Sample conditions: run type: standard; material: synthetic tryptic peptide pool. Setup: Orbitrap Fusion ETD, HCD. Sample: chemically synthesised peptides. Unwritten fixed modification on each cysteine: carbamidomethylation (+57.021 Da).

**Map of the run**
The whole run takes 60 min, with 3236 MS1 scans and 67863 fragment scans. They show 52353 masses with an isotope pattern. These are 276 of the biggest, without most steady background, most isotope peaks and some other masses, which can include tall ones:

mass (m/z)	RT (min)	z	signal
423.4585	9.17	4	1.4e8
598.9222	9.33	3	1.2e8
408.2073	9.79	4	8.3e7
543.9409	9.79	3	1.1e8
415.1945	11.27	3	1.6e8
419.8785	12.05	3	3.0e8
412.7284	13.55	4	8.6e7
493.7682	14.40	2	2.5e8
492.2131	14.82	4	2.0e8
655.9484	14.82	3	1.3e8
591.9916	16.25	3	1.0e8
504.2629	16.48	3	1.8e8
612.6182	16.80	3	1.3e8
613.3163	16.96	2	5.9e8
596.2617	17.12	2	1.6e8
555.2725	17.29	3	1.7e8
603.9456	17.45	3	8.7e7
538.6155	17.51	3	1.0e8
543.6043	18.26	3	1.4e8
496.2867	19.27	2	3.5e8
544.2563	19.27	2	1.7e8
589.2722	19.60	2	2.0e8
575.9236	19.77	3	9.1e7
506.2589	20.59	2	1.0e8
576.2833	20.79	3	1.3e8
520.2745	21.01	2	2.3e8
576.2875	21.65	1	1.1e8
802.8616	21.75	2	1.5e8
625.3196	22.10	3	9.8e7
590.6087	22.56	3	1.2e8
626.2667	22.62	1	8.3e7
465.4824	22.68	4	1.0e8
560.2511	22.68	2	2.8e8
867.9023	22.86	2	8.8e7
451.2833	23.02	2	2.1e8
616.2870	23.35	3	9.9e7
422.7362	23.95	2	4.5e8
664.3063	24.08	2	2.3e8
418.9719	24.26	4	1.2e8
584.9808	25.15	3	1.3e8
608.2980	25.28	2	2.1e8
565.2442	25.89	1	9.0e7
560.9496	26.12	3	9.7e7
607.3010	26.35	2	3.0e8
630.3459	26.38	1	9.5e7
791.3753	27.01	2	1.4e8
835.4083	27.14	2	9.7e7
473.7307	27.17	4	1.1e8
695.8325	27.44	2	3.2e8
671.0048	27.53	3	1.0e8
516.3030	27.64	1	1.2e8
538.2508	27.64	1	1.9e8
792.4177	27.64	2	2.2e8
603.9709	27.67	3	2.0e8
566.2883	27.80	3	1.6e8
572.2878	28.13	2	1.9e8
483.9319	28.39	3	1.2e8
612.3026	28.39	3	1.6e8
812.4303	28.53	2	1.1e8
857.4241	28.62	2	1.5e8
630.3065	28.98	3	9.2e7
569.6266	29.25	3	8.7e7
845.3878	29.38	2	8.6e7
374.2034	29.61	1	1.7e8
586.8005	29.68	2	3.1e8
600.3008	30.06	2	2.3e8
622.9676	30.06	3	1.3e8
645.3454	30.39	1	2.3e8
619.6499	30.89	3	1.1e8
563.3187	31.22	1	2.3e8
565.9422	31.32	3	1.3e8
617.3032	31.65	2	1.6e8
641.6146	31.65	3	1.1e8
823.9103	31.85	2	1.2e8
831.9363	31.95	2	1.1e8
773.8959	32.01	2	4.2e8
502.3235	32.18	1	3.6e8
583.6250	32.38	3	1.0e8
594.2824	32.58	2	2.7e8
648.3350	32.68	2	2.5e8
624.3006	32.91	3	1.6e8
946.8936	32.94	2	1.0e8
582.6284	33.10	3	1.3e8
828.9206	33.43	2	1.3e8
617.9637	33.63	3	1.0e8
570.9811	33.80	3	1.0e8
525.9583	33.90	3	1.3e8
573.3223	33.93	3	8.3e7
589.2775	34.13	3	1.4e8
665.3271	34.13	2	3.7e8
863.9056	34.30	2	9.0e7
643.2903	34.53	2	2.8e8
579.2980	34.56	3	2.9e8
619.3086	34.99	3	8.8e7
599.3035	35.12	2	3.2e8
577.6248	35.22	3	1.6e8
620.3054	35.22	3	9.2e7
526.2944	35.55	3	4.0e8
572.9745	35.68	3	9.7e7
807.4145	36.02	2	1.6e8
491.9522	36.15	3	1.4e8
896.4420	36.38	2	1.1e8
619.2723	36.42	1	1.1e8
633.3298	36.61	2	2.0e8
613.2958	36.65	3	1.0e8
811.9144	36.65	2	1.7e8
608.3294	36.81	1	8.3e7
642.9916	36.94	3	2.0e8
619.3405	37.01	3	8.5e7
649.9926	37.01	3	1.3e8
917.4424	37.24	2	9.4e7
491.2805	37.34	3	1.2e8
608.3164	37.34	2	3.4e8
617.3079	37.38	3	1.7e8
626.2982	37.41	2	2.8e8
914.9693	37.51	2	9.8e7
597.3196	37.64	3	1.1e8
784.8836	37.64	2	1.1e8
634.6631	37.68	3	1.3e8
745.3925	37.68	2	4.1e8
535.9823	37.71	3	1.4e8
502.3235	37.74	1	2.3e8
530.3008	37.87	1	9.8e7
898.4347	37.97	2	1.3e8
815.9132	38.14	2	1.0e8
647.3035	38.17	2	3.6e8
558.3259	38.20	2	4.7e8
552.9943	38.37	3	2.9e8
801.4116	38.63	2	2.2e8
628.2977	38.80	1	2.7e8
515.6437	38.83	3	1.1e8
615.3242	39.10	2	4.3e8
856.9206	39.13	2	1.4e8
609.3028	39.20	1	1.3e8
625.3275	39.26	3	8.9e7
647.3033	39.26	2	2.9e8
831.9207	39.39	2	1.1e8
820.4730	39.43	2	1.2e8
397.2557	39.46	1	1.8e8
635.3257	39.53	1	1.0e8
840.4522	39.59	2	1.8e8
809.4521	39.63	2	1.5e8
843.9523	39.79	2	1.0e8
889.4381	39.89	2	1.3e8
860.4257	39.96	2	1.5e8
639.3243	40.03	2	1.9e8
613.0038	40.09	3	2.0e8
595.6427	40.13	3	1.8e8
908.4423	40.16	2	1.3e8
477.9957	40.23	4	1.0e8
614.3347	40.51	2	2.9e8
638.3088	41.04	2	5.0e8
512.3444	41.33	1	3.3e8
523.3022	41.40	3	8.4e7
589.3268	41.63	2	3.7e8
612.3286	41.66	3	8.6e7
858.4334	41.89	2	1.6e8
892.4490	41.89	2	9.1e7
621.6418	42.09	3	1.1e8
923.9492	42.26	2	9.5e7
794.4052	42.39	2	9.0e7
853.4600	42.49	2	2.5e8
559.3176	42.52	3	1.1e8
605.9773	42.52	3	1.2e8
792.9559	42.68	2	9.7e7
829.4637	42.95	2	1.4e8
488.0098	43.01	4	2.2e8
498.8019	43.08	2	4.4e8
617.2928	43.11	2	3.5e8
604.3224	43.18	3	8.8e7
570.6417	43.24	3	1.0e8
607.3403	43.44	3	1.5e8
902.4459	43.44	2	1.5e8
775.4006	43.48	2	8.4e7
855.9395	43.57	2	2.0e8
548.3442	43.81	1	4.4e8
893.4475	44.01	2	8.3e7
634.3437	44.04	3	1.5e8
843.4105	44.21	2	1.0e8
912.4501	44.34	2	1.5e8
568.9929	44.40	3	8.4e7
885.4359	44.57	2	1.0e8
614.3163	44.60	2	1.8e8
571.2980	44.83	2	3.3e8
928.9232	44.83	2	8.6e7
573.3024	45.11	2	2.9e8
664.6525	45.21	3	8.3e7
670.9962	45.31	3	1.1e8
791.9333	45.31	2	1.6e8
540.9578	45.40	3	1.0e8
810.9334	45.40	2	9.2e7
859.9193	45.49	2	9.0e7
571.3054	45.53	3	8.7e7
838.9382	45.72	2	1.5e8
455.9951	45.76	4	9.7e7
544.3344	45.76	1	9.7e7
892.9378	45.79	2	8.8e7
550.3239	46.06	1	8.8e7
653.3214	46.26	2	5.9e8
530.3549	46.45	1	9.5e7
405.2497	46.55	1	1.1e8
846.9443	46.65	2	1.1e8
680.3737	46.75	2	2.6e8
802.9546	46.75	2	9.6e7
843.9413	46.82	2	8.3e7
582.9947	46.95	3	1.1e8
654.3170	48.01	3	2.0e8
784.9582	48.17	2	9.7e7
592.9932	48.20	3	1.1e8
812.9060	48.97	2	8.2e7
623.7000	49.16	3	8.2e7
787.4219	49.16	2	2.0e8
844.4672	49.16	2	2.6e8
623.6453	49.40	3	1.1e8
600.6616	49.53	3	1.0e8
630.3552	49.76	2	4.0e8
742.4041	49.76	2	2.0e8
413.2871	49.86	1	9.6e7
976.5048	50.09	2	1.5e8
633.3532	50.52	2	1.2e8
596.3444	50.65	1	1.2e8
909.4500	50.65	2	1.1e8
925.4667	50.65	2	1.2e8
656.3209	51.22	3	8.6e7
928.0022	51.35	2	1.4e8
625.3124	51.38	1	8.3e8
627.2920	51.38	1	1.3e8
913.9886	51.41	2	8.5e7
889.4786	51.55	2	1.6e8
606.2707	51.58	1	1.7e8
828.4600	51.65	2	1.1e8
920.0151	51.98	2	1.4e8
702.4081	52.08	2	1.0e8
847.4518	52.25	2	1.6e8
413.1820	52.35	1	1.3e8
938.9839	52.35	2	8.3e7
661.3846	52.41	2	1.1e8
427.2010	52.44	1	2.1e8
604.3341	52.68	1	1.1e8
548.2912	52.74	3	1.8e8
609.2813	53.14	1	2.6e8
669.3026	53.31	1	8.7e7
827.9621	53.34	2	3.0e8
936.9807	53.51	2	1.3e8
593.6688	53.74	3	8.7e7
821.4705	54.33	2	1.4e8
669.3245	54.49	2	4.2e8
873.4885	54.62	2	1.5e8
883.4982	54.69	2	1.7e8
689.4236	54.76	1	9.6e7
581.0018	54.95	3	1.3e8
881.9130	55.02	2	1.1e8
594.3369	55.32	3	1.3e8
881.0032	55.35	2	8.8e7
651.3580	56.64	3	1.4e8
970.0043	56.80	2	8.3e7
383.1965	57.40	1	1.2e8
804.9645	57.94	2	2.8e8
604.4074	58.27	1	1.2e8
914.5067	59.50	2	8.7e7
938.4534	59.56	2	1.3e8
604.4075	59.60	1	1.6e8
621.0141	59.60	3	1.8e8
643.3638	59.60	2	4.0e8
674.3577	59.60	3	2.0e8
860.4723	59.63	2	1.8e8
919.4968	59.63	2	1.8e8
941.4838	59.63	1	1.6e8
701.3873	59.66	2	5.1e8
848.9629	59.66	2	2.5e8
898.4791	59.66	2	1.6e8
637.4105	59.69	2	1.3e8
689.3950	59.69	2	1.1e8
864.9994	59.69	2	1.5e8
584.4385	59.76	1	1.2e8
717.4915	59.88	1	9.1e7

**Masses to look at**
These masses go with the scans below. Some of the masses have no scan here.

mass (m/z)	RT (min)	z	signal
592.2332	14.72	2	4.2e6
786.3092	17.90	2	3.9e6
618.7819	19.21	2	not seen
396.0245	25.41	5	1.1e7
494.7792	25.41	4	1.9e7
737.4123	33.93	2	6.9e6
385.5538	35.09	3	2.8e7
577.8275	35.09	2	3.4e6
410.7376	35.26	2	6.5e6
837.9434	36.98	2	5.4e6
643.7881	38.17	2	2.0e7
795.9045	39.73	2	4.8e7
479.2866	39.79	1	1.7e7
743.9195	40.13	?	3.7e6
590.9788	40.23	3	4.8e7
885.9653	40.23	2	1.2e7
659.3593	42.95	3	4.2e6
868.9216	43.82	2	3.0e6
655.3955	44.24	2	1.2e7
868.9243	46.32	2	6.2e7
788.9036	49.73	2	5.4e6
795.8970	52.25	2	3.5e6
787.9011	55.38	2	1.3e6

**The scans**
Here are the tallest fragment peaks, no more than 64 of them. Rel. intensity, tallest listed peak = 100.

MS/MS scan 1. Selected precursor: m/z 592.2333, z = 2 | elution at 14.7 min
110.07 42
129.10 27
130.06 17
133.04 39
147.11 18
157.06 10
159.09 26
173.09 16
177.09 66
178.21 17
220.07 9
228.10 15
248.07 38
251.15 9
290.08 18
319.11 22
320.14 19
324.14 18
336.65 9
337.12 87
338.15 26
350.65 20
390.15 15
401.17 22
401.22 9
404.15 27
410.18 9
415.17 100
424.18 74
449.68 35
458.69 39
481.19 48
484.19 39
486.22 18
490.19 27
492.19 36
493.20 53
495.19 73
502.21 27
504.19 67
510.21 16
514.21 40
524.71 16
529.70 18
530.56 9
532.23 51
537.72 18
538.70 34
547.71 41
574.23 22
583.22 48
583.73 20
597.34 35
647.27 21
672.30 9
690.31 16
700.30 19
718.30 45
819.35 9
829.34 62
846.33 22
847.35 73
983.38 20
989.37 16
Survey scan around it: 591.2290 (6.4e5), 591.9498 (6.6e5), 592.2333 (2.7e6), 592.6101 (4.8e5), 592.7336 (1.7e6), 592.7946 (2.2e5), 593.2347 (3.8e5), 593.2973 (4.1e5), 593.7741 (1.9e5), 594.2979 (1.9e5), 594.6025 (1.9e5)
Ion assignments:
imm H: 110.07
imm C(cam): 133.04
imm W: 159.09
a2: 173.09
y2: 177.09
internal CS-CO: 220.07
internal CS: 248.07
internal EC: 290.08
y3-H2O: 319.11
b3-H2O: 320.14
y3: 337.12
b3: 338.15
b6-H2O++: 350.65
b7-H2O++: 415.17
b7++: 424.18
y8++: 492.19
b8-H2O++: 495.19
b8++: 504.19
internal GHWE: 510.21
b5-H2O: 514.21
b5: 532.23
b9-H2O++: 538.70
b9++: 547.71
parent-H2O++: 583.22
a6: 690.31
b6-H2O: 700.30
b6: 718.30
a7: 819.35
b7-H2O: 829.34
y7: 846.33
b7: 847.35
y8: 983.38
b8-H2O: 989.37
First choice: EAHGHWECSA
Confidence in the match: almost certain

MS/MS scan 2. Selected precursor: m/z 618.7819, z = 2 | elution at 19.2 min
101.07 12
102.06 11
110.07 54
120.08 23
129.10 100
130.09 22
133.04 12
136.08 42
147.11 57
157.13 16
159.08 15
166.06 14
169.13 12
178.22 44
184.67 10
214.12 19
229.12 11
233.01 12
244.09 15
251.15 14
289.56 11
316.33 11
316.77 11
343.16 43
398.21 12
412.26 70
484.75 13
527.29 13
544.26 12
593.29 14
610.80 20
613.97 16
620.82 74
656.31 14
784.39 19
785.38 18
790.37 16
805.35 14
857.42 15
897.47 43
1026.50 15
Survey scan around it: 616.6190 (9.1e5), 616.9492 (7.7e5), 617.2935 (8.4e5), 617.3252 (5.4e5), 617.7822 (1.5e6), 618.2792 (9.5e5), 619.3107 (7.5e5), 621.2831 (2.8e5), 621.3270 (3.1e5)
Ion assignments: no ion series assigned
First choice: unknown

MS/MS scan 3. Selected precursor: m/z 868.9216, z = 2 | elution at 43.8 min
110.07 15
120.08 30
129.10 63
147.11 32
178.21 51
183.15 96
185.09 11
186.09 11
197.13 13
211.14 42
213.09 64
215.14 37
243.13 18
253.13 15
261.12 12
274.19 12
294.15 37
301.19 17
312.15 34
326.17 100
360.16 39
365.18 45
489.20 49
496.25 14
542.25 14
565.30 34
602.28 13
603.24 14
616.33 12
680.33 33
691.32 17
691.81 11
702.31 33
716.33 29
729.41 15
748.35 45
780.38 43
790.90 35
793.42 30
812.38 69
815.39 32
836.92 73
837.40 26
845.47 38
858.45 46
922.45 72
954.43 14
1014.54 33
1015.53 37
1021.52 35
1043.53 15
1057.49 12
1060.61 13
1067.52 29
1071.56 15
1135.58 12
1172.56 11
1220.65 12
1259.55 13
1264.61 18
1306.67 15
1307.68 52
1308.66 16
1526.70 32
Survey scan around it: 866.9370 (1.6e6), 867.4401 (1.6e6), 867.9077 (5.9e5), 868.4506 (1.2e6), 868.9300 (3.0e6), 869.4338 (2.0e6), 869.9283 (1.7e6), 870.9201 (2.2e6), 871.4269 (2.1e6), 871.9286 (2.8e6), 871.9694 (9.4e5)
Ion assignments:
imm F: 120.08
y1-H2O: 129.10
y1: 147.11
a2: 185.09
b2: 213.09
y2: 294.15
y3-CH4SO: 301.19
b3: 326.17
y3: 365.18
y5: 565.30
b5: 602.28
y6-CH4SO: 616.33
y6: 680.33
b6: 716.33
y7-CH4SO: 729.41
y7: 793.42
b7: 815.39
parent-CH4SO++: 836.92
y8-CH4SO: 858.45
y8: 922.45
y9: 1021.52
b9: 1057.49
y10-CH4SO: 1071.56
y10: 1135.58
b10: 1172.56
b11: 1259.55
y11: 1264.61
First choice: PDLFENVELDSIAM[Oxidation]K
Confidence in the match: almost certain

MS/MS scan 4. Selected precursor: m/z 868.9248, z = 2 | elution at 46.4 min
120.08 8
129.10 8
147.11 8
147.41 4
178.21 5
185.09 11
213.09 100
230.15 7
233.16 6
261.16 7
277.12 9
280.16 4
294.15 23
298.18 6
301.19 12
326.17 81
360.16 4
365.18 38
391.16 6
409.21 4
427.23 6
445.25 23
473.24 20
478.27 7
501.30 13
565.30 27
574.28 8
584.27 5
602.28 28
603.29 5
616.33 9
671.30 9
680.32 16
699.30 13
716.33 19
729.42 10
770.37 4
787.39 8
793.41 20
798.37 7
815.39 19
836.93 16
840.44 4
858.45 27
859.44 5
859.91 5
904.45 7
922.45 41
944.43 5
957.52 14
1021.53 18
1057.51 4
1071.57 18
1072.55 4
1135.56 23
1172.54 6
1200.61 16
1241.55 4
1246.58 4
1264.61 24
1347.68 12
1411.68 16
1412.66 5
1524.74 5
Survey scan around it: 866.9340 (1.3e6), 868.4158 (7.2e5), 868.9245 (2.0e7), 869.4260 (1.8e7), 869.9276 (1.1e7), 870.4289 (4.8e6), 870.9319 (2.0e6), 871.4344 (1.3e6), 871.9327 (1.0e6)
Same precursor as scan 3, but 3 min later. Recurring here: that scan's y3, y5, y6, y7, y8, y9, y10 and y11.
Ion assignments:
imm F: 120.08
y1-H2O: 129.10
y1: 147.11
a2: 185.09
b2: 213.09
y2-CH4SO: 230.15
internal LF-CO: 233.16
internal LF: 261.16
y2-NH3: 277.12
y2: 294.15
a3: 298.18
y3-CH4SO: 301.19
b3: 326.17
y3: 365.18
internal FEN: 391.16
a4: 445.25
b4: 473.24
y4: 478.27
y5-CH4SO: 501.30
y5: 565.30
a5: 574.28
b5-H2O: 584.27
b5: 602.28
b5 isotope: 603.29
y6-CH4SO: 616.33
y6: 680.32
b6-NH3: 699.30
b6: 716.33
y7-CH4SO: 729.42
a7: 787.39
y7: 793.41
b7-NH3: 798.37
b7: 815.39
parent-CH4SO++: 836.93
y8-CH4SO: 858.45
y8-CH4SO isotope: 859.44
parent-H2O++: 859.91
y8-H2O: 904.45
y8: 922.45
b8: 944.43
y9-CH4SO: 957.52
y9: 1021.53
b9: 1057.51
y10-CH4SO: 1071.57
y10-CH4SO isotope: 1072.55
y10: 1135.56
b10: 1172.54
y11-CH4SO: 1200.61
b11-H2O: 1241.55
y11-H2O: 1246.58
y11: 1264.61
y12-CH4SO: 1347.68
y12: 1411.68
y13: 1524.74
First choice: PDLFENVELDSIAM[Oxidation]K
Confidence in the match: almost certain

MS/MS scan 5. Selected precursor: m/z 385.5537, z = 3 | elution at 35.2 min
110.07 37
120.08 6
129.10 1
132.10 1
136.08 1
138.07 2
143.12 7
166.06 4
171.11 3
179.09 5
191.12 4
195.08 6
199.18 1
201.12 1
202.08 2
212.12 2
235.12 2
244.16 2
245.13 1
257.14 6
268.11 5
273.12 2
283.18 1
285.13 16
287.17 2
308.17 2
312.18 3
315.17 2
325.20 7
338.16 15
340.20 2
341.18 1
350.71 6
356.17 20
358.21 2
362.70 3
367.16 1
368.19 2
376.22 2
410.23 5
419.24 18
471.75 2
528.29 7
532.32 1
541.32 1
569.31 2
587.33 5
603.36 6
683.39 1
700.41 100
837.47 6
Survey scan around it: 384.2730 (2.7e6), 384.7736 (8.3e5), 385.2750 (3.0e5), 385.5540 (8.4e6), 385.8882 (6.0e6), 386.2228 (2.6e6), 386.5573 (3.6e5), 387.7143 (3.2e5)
Ion assignments:
imm H: 110.07
imm F: 120.08
y1: 132.10
a2: 143.12
b2: 171.11
internal HP: 235.12
internal PF: 245.13
internal FH-CO: 257.14
internal FH: 285.13
internal PAR: 325.20
y6++: 350.71
internal AFH: 356.17
y3-H2O: 358.21
y3: 376.22
y7++: 419.24
y9++: 528.29
y4: 532.32
internal PARPF: 569.31
y5: 603.36
y6-NH3: 683.39
y6: 700.41
y7: 837.47
First choice: VAFHPARPFL
Confidence in the match: almost certain

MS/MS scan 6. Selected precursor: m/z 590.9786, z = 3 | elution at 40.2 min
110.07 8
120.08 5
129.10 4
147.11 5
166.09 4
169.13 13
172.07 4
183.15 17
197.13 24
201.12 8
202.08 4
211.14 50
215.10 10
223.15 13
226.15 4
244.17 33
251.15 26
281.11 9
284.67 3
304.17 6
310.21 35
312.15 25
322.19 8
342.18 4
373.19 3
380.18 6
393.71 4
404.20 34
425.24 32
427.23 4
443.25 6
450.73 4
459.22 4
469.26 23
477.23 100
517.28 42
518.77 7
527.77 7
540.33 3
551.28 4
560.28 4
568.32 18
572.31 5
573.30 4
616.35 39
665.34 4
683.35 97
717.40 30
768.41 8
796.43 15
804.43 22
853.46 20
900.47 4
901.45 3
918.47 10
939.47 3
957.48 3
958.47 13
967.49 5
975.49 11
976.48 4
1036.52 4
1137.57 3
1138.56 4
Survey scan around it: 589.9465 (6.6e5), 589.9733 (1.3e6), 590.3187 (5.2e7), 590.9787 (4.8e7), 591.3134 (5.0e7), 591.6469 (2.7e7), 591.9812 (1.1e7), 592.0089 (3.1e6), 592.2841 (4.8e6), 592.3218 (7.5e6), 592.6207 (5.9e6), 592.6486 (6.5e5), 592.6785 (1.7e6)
Ion assignments:
imm H: 110.07
imm F: 120.08
y1-H2O: 129.10
y1: 147.11
internal GN: 172.07
internal TV: 201.12
internal NS: 202.08
internal VD: 215.10
a2: 223.15
y2-H2O: 226.15
y2: 244.17
b2: 251.15
b5++: 284.67
b3-H2O: 304.17
b3: 322.19
b6++: 342.18
internal VIC: 373.19
y7-H2O++: 393.71
y3: 404.20
b8++: 427.23
y8-H2O++: 450.73
b4: 469.26
y4: 517.28
b10-H2O++: 518.77
b10++: 527.77
a5: 540.33
b5: 568.32
y5: 616.35
b6-H2O: 665.34
b6: 683.35
y6: 717.40
b7: 796.43
y7: 804.43
b8: 853.46
y8-H2O: 900.47
y8-NH3: 901.45
y8: 918.47
y9-H2O: 957.48
y9-NH3: 958.47
b9: 967.49
y9: 975.49
y9 isotope: 976.48
b10-H2O: 1036.52
b11-H2O: 1137.57
b11-NH3: 1138.56
First choice: HLAFVDLGNSTVICPK
Confidence in the match: almost certain

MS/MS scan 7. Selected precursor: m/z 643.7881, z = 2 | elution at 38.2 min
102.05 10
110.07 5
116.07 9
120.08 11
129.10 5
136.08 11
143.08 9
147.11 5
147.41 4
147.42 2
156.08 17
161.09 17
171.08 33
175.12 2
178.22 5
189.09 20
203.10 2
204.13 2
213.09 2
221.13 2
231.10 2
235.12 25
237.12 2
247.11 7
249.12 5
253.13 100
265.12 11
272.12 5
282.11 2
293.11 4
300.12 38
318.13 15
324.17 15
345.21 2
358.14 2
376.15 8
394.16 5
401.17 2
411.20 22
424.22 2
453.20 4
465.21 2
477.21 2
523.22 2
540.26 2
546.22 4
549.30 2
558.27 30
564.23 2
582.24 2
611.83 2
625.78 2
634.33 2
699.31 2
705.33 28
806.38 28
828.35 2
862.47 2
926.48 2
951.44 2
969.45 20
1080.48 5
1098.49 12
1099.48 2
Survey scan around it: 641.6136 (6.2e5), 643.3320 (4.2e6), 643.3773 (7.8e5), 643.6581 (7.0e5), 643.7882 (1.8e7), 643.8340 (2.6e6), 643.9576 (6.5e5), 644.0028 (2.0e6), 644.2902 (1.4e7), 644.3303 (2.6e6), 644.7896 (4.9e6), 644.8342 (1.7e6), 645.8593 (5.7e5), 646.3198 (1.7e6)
Ion assignments:
imm E: 102.05
imm H: 110.07
imm F: 120.08
imm Y: 136.08
y1: 156.08
a2: 161.09
b2-H2O: 171.08
b2: 189.09
internal TE-CO: 203.10
internal TE-H2O: 213.09
internal TF-CO: 221.13
internal TE: 231.10
y2-H2O: 235.12
internal YT-CO: 237.12
internal YT-H2O: 247.11
internal TF: 249.12
y2: 253.13
internal YT: 265.12
internal EY: 293.11
b3-H2O: 300.12
b3: 318.13
y3: 324.17
internal TEY-H2O: 376.15
internal TEY: 394.16
y4: 411.20
y5-H2O: 540.26
y5: 558.27
b5-H2O: 564.23
b5: 582.24
y6: 705.33
y7: 806.38
y8-H2O: 951.44
y8: 969.45
y9-H2O: 1080.48
y9: 1098.49
y9 isotope: 1099.48
First choice: STEYTFFSAPH
Confidence in the match: almost certain

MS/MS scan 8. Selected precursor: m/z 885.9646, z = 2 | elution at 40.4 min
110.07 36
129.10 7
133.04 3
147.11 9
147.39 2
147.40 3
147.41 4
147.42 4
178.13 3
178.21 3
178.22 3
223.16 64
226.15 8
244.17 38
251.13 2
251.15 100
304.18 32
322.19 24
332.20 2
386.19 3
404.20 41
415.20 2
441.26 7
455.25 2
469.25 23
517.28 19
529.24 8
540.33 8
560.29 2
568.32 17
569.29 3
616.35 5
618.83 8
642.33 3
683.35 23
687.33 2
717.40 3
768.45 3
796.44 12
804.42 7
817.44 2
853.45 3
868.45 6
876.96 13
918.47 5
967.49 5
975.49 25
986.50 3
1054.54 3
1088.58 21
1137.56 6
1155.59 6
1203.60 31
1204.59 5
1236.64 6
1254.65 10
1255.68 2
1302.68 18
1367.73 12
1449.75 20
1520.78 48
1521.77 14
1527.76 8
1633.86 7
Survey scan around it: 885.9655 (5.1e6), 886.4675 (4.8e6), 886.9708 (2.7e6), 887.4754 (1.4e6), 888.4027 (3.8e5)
Same neutral mass as scan 6, in a different charge state and at about the same time. Shared peaks include that scan's y2, y3, y4, y5, y6, y7, y8 and y9.
Ion assignments:
imm H: 110.07
y1-H2O: 129.10
imm C(cam): 133.04
y1: 147.11
a2: 223.16
y2-H2O: 226.15
y2: 244.17
b2: 251.15
b3-H2O: 304.18
b3: 322.19
internal LAF: 332.20
y3-H2O: 386.19
y3: 404.20
a4: 441.26
b4: 469.25
y4: 517.28
a5: 540.33
b5: 568.32
b11-H2O++: 569.29
y5: 616.35
b12-H2O++: 618.83
b6: 683.35
y6: 717.40
a7: 768.45
b7: 796.44
y7: 804.42
y15++: 817.44
b8: 853.45
parent-H2O++: 876.96
y8: 918.47
b9: 967.49
y9: 975.49
b10: 1054.54
y10: 1088.58
b11-H2O: 1137.56
b11: 1155.59
y11: 1203.60
y11 isotope: 1204.59
b12-H2O: 1236.64
b12: 1254.65
y12: 1302.68
b13: 1367.73
y13: 1449.75
y14: 1520.78
y14 isotope: 1521.77
b14: 1527.76
y15: 1633.86
First choice: HLAFVDLGNSTVICPK
Confidence in the match: almost certain

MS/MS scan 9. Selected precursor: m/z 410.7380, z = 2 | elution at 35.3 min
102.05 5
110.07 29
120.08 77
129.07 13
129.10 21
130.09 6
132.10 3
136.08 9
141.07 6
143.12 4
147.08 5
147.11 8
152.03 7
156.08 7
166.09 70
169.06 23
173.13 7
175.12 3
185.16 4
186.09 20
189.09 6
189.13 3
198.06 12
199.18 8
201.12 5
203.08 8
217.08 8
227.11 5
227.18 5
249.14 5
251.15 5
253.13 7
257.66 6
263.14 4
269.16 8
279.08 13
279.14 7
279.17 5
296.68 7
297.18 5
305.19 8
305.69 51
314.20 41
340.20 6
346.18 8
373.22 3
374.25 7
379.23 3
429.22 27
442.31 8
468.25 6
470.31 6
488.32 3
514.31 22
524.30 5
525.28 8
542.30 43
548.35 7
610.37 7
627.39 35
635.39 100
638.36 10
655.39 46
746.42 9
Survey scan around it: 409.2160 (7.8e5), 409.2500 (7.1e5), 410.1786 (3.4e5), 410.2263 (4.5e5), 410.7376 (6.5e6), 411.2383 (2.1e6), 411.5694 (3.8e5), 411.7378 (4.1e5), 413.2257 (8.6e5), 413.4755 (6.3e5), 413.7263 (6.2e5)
Ion assignments:
imm F: 120.08
y1: 166.09
b2-NH3: 169.06
b2: 186.09
internal LI-CO: 199.18
internal LI: 227.18
b5-NH3++: 263.14
y2: 279.17
y6-H2O++: 373.22
b4: 429.22
internal SRLI: 470.31
a5: 514.31
b5-H2O: 524.30
b5-NH3: 525.28
b5: 542.30
y4: 548.35
a6: 627.39
y5: 635.39
b6-NH3: 638.36
b6: 655.39
y6-NH3: 746.42
First choice: GQSRLIF
Confidence in the match: almost certain

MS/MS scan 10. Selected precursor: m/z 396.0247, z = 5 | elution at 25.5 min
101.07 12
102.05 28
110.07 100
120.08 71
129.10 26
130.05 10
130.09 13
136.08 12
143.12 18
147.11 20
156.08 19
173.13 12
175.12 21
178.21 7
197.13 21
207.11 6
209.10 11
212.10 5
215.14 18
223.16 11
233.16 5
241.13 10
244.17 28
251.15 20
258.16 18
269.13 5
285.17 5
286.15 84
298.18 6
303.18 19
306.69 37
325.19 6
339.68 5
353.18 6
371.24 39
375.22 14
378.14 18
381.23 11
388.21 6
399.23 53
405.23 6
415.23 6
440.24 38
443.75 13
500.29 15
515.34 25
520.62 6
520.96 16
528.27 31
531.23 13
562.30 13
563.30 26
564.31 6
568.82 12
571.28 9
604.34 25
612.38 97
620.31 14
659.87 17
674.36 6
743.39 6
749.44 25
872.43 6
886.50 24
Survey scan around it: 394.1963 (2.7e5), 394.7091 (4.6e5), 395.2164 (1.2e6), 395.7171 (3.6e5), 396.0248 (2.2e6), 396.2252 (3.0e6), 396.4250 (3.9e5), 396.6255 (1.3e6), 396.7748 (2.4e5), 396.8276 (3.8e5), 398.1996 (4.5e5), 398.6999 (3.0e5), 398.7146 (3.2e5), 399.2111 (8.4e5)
Ion assignments:
imm Q: 101.07
imm E: 102.05
imm H: 110.07
y1: 175.12
internal AH: 209.10
internal PN: 212.10
internal HL-CO: 223.16
internal HL: 251.15
a2: 258.16
b2-NH3: 269.13
b2: 286.15
y5-NH3++: 298.18
y5++: 306.69
internal PNI: 325.19
a3: 371.24
y6++: 375.22
b3-H2O: 381.23
internal HLH: 388.21
b3: 399.23
y7++: 443.75
y8++: 500.29
y4: 515.34
b4: 528.27
y9++: 568.82
y10++: 604.34
y5: 612.38
y11-NH3++: 659.87
b11-NH3++: 674.36
y6: 749.44
y7: 886.50
First choice: REIEIQAHLHHPNILR
Confidence in the match: almost certain

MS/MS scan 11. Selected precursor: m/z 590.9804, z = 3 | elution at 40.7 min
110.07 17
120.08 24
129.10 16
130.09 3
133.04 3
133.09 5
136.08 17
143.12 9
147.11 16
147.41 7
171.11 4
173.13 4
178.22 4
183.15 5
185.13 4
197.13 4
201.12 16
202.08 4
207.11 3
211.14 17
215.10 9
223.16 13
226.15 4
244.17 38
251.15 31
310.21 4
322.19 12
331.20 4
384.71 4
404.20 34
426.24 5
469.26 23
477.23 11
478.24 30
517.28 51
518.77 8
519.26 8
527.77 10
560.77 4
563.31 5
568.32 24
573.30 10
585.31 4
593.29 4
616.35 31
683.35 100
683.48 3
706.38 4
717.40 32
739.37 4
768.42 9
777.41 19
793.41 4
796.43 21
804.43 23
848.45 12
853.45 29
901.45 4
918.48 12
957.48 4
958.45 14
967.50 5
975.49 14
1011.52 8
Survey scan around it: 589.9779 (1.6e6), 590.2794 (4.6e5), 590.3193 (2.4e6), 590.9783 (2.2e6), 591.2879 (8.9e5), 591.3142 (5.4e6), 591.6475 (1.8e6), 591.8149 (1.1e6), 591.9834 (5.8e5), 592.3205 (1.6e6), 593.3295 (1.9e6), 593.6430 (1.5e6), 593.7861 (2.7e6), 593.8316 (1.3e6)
Same neutral mass as scan 8, in a different charge state and at about the same time. Recurring here: that scan's y2, y3, y4, y5, y6, y7, y8 and y9.
Ion assignments:
imm H: 110.07
imm F: 120.08
y1-H2O: 129.10
y1-NH3: 130.09
imm C(cam): 133.04
internal LG-CO: 143.12
y1: 147.11
internal LG: 171.11
internal TV-CO: 173.13
internal LA: 185.13
internal TV: 201.12
internal NS: 202.08
internal VD: 215.10
a2: 223.16
y2-H2O: 226.15
y2: 244.17
b2: 251.15
b3: 322.19
y3: 404.20
b4: 469.26
y4: 517.28
b10-H2O++: 518.77
b10-H2O++ isotope: 519.26
b10++: 527.77
b5: 568.32
y11-H2O++: 593.29
y5: 616.35
b6: 683.35
y6: 717.40
b7: 796.43
y7: 804.43
b8: 853.45
y8-NH3: 901.45
y8: 918.48
y9-H2O: 957.48
b9: 967.50
y9: 975.49
First choice: HLAFVDLGNSTVICPK
Confidence in the match: almost certain

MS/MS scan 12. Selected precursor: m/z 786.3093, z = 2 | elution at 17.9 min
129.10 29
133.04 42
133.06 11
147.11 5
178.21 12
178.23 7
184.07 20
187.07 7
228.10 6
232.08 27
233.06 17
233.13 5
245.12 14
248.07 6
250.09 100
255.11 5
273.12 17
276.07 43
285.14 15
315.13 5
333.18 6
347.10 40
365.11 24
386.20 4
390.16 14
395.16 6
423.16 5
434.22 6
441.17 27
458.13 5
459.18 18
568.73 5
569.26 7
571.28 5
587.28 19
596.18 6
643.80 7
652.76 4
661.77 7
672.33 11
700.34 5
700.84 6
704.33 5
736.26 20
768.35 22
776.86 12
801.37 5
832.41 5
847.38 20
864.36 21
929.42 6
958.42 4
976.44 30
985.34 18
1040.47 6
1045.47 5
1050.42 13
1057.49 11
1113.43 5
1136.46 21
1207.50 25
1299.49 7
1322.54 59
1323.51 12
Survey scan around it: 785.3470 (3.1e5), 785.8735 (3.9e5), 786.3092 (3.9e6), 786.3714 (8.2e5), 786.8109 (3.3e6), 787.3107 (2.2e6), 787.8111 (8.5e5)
Ion assignments:
imm C(cam): 133.04
b3-H2O: 184.07
internal GE: 187.07
y2-H2O: 232.08
a4: 245.12
internal DC-CO: 248.07
y2: 250.09
b4-H2O: 255.11
b4: 273.12
internal DC: 276.07
b7-H2O++: 285.14
internal GAGE: 315.13
y3-H2O: 347.10
y3: 365.11
internal PYE: 390.16
b6-H2O: 441.17
b6: 459.18
b11++: 568.73
b7-H2O: 569.26
b7: 587.28
y5: 596.18
b13-H2O++: 652.76
b13++: 661.77
internal PYECAD: 736.26
b9: 847.38
b10-H2O: 958.42
b10: 976.44
y8: 985.34
y9: 1113.43
b11: 1136.46
b12: 1207.50
y11: 1299.49
b13: 1322.54
First choice: GSGAGEKPYECADCA
Confidence in the match: almost certain

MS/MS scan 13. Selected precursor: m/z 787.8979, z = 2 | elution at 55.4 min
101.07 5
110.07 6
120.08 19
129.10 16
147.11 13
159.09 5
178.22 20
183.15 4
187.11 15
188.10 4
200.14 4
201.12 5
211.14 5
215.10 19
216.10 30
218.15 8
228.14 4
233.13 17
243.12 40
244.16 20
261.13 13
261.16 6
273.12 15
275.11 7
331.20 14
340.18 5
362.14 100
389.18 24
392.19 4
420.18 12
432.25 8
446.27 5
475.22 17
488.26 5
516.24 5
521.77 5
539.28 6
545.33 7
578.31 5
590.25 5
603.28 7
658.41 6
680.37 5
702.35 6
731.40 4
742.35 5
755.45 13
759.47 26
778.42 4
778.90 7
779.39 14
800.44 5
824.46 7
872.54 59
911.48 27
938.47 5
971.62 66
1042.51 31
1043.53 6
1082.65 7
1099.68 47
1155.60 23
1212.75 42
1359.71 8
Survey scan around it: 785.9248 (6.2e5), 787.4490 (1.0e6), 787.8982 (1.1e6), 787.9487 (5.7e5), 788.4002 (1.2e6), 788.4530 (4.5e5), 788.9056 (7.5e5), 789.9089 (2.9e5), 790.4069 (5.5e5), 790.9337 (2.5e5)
Ion assignments:
imm F: 120.08
y1-H2O: 129.10
y1: 147.11
a2: 188.10
y2-H2O: 200.14
y2-NH3: 201.12
b2: 216.10
y2: 218.15
b3: 273.12
a4: 392.19
b4: 420.18
y4: 446.27
b5-NH3: 516.24
y9++: 521.77
y10++: 578.31
y12++: 680.37
parent-H2O++: 778.90
parent-NH3++: 779.39
y7: 824.46
y8: 911.48
y9: 1042.51
y9 isotope: 1043.53
y10: 1155.60
y12: 1359.71
First choice: NTGFLMSSYKVEAK
Confidence in the match: almost certain

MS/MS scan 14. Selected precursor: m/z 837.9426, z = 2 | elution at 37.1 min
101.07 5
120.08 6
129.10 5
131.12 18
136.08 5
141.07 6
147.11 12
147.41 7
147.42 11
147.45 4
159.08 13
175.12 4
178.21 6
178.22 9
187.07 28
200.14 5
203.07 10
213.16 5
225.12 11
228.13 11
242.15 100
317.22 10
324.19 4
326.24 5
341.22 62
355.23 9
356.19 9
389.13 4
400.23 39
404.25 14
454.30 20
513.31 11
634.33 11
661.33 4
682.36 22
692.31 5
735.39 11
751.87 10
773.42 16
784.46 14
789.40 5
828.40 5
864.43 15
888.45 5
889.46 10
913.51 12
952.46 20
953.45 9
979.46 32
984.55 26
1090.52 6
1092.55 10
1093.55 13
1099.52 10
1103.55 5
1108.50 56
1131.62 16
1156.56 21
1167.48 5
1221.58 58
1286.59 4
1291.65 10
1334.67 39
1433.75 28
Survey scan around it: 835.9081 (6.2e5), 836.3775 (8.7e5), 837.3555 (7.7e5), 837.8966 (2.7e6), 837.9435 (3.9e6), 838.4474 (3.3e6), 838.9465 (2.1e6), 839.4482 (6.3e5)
Ion assignments:
imm Q: 101.07
y1-H2O: 129.10
internal SA-H2O: 141.07
y1: 147.11
internal SA: 159.08
internal QV-CO: 200.14
internal VL: 213.16
b2-NH3: 225.12
internal QV: 228.13
b2: 242.15
y3: 317.22
b3-NH3: 324.19
internal VLL: 326.24
b3: 341.22
y4: 404.25
b4: 454.30
y6: 634.33
y7: 735.39
y8: 864.43
y9: 979.46
y10: 1108.50
y11: 1221.58
y12: 1334.67
y13: 1433.75
First choice: IQVLLEDETTESAVK
Confidence in the match: almost certain

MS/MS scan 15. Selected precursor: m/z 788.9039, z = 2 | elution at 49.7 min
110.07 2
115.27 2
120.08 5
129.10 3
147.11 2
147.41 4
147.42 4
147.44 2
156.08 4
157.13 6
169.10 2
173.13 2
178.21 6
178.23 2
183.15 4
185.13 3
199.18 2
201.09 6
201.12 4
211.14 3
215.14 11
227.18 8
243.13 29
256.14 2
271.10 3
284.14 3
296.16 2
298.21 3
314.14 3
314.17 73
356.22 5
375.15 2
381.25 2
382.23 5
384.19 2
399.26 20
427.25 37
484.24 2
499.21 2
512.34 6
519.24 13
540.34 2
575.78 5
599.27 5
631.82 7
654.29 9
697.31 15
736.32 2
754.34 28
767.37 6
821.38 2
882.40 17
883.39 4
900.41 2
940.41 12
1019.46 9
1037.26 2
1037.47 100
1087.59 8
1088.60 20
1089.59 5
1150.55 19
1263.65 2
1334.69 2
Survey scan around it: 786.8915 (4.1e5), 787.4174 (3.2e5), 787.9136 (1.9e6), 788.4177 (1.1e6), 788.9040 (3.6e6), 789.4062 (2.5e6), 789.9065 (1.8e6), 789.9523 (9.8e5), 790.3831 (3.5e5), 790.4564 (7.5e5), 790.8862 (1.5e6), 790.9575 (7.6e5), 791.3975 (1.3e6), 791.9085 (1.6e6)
Ion assignments:
imm H: 110.07
y1: 156.08
internal AI-CO: 157.13
internal LP-CO: 183.15
internal AI: 185.13
internal IL-CO: 199.18
internal EA: 201.09
internal LP: 211.14
a2: 215.14
internal IL: 227.18
b2: 243.13
internal PW-CO: 256.14
y2: 271.10
internal PW: 284.14
b3-H2O: 296.16
internal AIL: 298.21
internal PTD: 314.14
b3: 314.17
y3: 384.19
a4: 399.26
b4: 427.25
y4: 499.21
a5: 512.34
y9++: 519.24
b5: 540.34
y10++: 575.78
internal PWGPTD: 654.29
y6: 697.31
y7-H2O: 736.32
y7: 754.34
y8: 940.41
y9-H2O: 1019.46
y9: 1037.47
y10: 1150.55
y11: 1263.65
y12: 1334.69
First choice: IEAILPWGPTDIDH
Confidence in the match: almost certain

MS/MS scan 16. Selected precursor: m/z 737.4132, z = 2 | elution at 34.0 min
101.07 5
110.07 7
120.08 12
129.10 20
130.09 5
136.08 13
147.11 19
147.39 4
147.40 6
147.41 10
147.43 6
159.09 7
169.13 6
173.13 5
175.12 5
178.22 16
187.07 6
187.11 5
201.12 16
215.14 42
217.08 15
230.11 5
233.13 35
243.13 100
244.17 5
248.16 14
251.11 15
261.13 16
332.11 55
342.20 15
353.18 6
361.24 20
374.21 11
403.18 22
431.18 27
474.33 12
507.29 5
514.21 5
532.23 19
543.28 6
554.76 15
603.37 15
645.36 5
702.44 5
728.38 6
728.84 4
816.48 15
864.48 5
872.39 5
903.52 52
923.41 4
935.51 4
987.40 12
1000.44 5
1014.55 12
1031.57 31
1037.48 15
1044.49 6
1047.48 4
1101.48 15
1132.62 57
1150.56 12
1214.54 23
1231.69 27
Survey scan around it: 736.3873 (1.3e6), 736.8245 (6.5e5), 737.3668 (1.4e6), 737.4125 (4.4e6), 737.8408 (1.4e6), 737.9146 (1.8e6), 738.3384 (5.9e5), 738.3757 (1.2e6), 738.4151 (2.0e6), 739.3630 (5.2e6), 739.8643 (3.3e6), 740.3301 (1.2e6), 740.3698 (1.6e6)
Ion assignments:
imm Q: 101.07
y1-H2O: 129.10
y1-NH3: 130.09
y1: 147.11
internal VT-CO: 173.13
internal VT: 201.12
a2: 215.14
internal TQ: 230.11
b2: 243.13
y2: 248.16
b3: 342.20
y3: 361.24
y4: 474.33
y9-H2O++: 507.29
y5: 603.37
y6: 702.44
y7: 816.48
y8: 903.52
y9-NH3: 1014.55
y9: 1031.57
y10: 1132.62
y11: 1231.69
First choice: LEVTQSNVEIITK
Confidence in the match: almost certain

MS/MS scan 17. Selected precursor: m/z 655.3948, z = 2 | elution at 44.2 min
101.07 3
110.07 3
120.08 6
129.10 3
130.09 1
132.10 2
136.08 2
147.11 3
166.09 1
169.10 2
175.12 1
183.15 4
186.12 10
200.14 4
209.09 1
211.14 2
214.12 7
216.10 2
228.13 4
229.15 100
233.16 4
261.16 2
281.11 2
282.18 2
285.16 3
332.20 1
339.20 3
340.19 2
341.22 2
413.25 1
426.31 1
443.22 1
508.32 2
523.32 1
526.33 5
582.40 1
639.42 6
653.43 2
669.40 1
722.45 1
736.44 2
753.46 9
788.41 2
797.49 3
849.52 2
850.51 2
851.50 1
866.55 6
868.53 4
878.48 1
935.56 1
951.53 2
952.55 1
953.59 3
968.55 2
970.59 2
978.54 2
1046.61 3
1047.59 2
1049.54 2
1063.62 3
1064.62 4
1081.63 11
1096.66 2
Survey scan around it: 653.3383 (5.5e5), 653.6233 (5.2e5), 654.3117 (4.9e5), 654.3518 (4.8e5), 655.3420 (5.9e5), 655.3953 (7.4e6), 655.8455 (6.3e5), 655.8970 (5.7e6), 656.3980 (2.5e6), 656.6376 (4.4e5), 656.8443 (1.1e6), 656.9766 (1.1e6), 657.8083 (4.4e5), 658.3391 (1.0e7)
Ion assignments:
imm Q: 101.07
y1: 132.10
a2: 186.12
internal AK: 200.14
y2-H2O: 211.14
b2: 214.12
internal SQ: 216.10
internal LN: 228.13
y2: 229.15
b3: 285.16
y3-H2O: 339.20
y3-NH3: 340.19
internal LLN: 341.22
b4: 413.25
internal AKLL: 426.31
internal NISQ: 443.22
b5-H2O: 508.32
b5: 526.33
b6: 639.42
b7-NH3: 736.44
b7: 753.46
b8-NH3: 849.52
b8: 866.55
b9-H2O: 935.56
b9: 953.59
b10-H2O: 1063.62
b10-NH3: 1064.62
b10: 1081.63
y10: 1096.66
First choice: NVAKLLNISQPL
Confidence in the match: almost certain

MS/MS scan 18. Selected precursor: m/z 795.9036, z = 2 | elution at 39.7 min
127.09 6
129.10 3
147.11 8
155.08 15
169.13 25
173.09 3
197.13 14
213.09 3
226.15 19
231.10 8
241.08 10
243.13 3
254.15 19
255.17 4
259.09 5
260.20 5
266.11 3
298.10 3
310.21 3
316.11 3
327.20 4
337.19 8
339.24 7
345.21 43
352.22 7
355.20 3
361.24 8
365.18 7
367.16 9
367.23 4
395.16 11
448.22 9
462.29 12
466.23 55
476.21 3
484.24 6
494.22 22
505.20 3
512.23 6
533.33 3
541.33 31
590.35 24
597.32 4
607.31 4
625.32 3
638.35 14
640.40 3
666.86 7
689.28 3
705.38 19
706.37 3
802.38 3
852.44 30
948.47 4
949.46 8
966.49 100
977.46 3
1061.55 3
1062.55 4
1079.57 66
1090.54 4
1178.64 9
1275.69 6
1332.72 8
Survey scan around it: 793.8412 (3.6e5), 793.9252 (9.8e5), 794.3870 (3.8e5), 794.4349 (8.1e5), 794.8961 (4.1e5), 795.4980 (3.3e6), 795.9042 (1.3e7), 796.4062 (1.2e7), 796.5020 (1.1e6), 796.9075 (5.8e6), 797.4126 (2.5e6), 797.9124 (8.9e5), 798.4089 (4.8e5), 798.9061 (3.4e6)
Ion assignments:
internal GP-CO: 127.09
y1-H2O: 129.10
y1: 147.11
internal GP: 155.08
internal PV-CO: 169.13
internal AT: 173.09
internal PV: 197.13
a2: 231.10
b2-H2O: 241.08
internal GPV: 254.15
b2: 259.09
y2: 260.20
b3-H2O: 298.10
internal PVI: 310.21
b3: 316.11
internal VIN: 327.20
y3: 361.24
internal GPVI: 367.23
b4-H2O: 395.16
y4: 462.29
a5: 484.24
b5-H2O: 494.22
b5: 512.23
y5: 533.33
y6: 590.35
a6: 597.32
b6-H2O: 607.31
b6: 625.32
y12++: 638.35
y13++: 666.86
y7: 705.38
y7 isotope: 706.37
y8: 852.44
y9-H2O: 948.47
y9-NH3: 949.46
y9: 966.49
y10-H2O: 1061.55
y10-NH3: 1062.55
y10: 1079.57
y11: 1178.64
y12: 1275.69
y13: 1332.72
First choice: EEGPVINFDGATTLK
Confidence in the match: almost certain

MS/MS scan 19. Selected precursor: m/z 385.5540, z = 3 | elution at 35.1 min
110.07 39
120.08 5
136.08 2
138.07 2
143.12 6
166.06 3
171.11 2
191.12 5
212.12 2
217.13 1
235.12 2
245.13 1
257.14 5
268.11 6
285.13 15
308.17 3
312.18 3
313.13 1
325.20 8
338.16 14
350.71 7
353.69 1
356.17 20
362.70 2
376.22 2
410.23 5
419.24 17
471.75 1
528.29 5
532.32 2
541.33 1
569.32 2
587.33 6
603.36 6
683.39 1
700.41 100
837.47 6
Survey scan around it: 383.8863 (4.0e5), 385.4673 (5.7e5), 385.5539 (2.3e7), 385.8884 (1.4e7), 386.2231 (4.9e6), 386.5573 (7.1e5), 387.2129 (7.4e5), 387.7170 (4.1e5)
Same precursor as scan 5 and at about the same time. Shared peaks include that scan's y3, y4, y5, y6, y6++, y7, y7++ and y9++.
Ion assignments:
imm H: 110.07
imm F: 120.08
a2: 143.12
b2: 171.11
internal PF-CO: 217.13
internal HP: 235.12
internal PF: 245.13
internal FH-CO: 257.14
internal FH: 285.13
internal PAR: 325.20
y6++: 350.71
internal AFH: 356.17
y3: 376.22
y7++: 419.24
y9++: 528.29
y4: 532.32
internal PARPF: 569.32
y5: 603.36
y6-NH3: 683.39
y6: 700.41
y7: 837.47
First choice: VAFHPARPFL
Confidence in the match: almost certain

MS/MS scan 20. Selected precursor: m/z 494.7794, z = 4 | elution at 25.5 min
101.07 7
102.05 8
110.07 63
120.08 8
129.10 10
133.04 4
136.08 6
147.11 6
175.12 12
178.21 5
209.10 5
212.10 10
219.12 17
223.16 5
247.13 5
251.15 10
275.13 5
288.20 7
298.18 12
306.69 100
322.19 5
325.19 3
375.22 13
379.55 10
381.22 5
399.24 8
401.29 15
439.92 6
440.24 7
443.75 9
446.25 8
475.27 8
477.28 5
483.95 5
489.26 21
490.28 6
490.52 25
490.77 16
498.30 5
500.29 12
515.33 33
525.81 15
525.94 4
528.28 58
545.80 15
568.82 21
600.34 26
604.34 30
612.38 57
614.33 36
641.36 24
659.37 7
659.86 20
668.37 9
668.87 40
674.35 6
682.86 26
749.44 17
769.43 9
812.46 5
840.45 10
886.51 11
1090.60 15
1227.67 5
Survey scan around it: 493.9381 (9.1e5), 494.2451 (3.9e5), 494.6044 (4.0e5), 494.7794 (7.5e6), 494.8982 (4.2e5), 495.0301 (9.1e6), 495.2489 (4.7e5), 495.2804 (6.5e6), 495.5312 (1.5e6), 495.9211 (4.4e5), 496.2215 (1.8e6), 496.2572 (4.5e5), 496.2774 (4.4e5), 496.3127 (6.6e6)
Same neutral mass as scan 10, in a different charge state and at about the same time. Shared peaks include that scan's y5++, y6, y6++, y7, y7++, y8++, y9++ and y10++.
Ion assignments:
imm Q: 101.07
imm E: 102.05
imm H: 110.07
y1: 175.12
internal AH: 209.10
internal PN: 212.10
internal HL-CO: 223.16
internal HH-CO: 247.13
internal HL: 251.15
internal HH: 275.13
y2: 288.20
y5-NH3++: 298.18
y5++: 306.69
internal AHL: 322.19
internal PNI: 325.19
y6++: 375.22
y9+++: 379.55
b3-H2O: 381.22
b3: 399.24
y3: 401.29
y7++: 443.75
b8++: 489.26
parent-H2O++++: 490.28
parent-NH3++++: 490.52
parent-NH3++++ isotope: 490.77
y4-NH3: 498.30
y8++: 500.29
y4: 515.33
b13+++: 525.94
b4: 528.28
b9++: 545.80
y9++: 568.82
y10++: 604.34
y5: 612.38
b10++: 614.33
b5: 641.36
parent+++: 659.37
y11-NH3++: 659.86
y11++: 668.37
b11-NH3++: 674.35
b11++: 682.86
y6: 749.44
a7: 812.46
b7: 840.45
y7: 886.51
b9: 1090.60
b10: 1227.67
First choice: REIEIQAHLHHPNILR
Confidence in the match: almost certain

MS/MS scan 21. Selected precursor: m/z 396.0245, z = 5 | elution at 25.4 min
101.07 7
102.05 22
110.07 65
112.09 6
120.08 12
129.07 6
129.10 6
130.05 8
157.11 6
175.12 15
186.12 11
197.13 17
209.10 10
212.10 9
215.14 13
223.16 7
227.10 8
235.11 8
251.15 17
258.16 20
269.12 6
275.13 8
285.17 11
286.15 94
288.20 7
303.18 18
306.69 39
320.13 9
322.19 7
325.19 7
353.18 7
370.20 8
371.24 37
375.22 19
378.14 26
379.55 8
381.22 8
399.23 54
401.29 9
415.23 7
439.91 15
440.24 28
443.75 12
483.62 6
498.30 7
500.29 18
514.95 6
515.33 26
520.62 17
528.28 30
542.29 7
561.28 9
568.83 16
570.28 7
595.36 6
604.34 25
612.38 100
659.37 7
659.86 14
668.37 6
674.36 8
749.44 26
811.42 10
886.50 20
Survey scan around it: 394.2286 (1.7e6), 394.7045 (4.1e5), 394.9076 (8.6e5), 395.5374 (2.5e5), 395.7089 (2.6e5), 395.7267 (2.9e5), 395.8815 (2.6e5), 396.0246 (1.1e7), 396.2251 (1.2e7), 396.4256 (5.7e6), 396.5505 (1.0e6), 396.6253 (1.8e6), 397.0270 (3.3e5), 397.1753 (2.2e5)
The same precursor as scan 10 and at about the same time. Shared peaks include scan 10's y5, y5++, y6, y6++, y7, y7++, y9++ and y10++.
Ion assignments:
imm Q: 101.07
imm E: 102.05
imm H: 110.07
imm R-NH3: 112.09
y1-H2O: 157.11
y1: 175.12
internal AH: 209.10
internal PN: 212.10
internal HL-CO: 223.16
internal HL: 251.15
a2: 258.16
b2-NH3: 269.12
internal HH: 275.13
b2: 286.15
y2: 288.20
y5++: 306.69
internal AHL: 322.19
internal PNI: 325.19
a3: 371.24
y6++: 375.22
y9+++: 379.55
b3-H2O: 381.22
b3: 399.23
y3: 401.29
y7++: 443.75
y12+++: 483.62
y4-NH3: 498.30
a4: 500.29
y4: 515.33
b4: 528.28
y9++: 568.83
y5-NH3: 595.36
y10++: 604.34
y5: 612.38
parent+++: 659.37
y11-NH3++: 659.86
y11++: 668.37
y6: 749.44
y7: 886.50
First choice: REIEIQAHLHHPNILR
Confidence in the match: almost certain

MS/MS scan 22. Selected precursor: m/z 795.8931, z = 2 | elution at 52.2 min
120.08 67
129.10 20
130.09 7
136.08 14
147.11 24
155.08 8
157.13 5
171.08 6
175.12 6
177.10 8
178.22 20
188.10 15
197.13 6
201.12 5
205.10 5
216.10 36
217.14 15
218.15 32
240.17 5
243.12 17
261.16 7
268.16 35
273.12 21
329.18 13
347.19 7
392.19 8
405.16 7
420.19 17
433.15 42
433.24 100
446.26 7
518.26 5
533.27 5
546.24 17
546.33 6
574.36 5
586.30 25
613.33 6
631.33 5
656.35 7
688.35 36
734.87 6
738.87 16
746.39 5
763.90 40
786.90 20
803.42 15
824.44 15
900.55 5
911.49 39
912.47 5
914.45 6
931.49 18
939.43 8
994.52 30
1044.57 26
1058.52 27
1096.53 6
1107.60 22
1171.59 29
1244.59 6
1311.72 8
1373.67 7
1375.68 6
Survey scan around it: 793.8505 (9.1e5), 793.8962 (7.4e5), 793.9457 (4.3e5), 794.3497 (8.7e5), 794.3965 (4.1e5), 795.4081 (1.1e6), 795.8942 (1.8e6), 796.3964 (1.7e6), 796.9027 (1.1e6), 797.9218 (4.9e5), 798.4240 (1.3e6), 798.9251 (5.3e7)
Against scan 13, this peptide measures about 15.99 Da heavier. The peaks in common include that scan's b2, b3, b4, y1, y2, y4, y7 and y8. Moved by the same mass, divided by the ion's charge: that scan's y9 to 1058.52, y10 to 1171.59, y10++ to 586.30, y12 to 1375.68, y12++ to 688.35.
Ion assignments:
imm F: 120.08
y1-H2O: 129.10
y1-NH3: 130.09
imm Y: 136.08
y1: 147.11
internal GF-CO: 177.10
a2: 188.10
y2-NH3: 201.12
internal GF: 205.10
b2: 216.10
y2: 218.15
internal FL: 261.16
b3: 273.12
y3-H2O: 329.18
y3: 347.19
a4: 392.19
b4: 420.19
y4: 446.26
b5: 533.27
y5: 574.36
y10++: 586.30
y12-CH4SO++: 656.35
y12++: 688.35
y13++: 738.87
parent-CH4SO++: 763.90
parent-H2O++: 786.90
y7: 824.44
y8: 911.49
y8 isotope: 912.47
y9-CH4SO: 994.52
y9: 1058.52
y10-CH4SO: 1107.60
y10: 1171.59
b11: 1244.59
b12: 1373.67
y12: 1375.68
First choice: NTGFLM[Oxidation]SSYKVEAK
Confidence in the match: almost certain

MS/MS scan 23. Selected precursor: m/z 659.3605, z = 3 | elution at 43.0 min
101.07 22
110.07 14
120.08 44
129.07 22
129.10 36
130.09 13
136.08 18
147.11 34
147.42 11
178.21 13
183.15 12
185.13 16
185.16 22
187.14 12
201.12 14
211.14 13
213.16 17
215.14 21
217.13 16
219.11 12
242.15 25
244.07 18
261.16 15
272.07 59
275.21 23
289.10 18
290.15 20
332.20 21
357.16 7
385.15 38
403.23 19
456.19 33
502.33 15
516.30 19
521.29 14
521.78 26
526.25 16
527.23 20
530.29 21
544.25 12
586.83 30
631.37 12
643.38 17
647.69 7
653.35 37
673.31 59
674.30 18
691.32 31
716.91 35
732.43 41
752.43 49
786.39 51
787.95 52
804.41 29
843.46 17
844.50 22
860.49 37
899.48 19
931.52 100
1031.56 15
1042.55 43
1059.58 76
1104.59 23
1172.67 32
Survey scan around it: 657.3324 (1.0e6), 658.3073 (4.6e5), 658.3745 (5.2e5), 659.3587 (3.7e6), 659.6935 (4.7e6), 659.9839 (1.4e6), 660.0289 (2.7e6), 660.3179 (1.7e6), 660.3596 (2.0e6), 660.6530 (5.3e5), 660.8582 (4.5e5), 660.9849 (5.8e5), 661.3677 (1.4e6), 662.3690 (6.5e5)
Ion assignments:
a1: 101.07
imm F: 120.08
y1-H2O: 129.10
y1-NH3: 130.09
y1: 147.11
internal IA: 185.13
internal AF: 219.11
internal LQ: 242.15
internal FL: 261.16
b2-NH3: 272.07
y2: 275.21
b2: 289.10
internal AAF: 290.15
internal AFL: 332.20
b3-NH3: 385.15
internal IAAF: 403.23
b4-NH3: 456.19
y4: 502.33
y9-H2O++: 521.29
y9-NH3++: 521.78
b5-H2O: 526.25
b5-NH3: 527.23
y9++: 530.29
b5: 544.25
y10++: 586.83
y5: 631.37
y11++: 643.38
parent-H2O+++: 653.35
b6-H2O: 673.31
b6-NH3: 674.30
b6: 691.32
y12++: 716.91
y6: 732.43
y13++: 752.43
b7-H2O: 786.39
y14++: 787.95
b7: 804.41
y7-NH3: 843.46
y15++: 844.50
y7: 860.49
b8-H2O: 899.48
y8: 931.52
y9-NH3: 1042.55
y9: 1059.58
y10: 1172.67
First choice: QCIAAFLLQAQTENIKK
Confidence in the match: almost certain

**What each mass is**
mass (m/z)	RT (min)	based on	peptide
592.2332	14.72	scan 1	EAHGHWECSA
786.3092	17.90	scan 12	GSGAGEKPYECADCA
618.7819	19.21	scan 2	unknown
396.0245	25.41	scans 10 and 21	REIEIQAHLHHPNILR
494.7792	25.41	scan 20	REIEIQAHLHHPNILR
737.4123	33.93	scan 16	LEVTQSNVEIITK
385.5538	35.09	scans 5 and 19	VAFHPARPFL
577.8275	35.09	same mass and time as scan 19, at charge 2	VAFHPARPFL
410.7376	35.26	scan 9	GQSRLIF
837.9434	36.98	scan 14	IQVLLEDETTESAVK
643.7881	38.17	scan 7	STEYTFFSAPH
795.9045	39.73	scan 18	EEGPVINFDGATTLK
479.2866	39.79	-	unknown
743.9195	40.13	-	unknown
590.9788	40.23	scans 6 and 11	HLAFVDLGNSTVICPK
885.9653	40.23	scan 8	HLAFVDLGNSTVICPK
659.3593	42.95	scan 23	QCIAAFLLQAQTENIKK
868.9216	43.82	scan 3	PDLFENVELDSIAM[Oxidation]K
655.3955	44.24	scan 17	NVAKLLNISQPL
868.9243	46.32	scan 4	PDLFENVELDSIAM[Oxidation]K
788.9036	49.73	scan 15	IEAILPWGPTDIDH
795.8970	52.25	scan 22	NTGFLM[Oxidation]SSYKVEAK
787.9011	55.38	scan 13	NTGFLMSSYKVEAK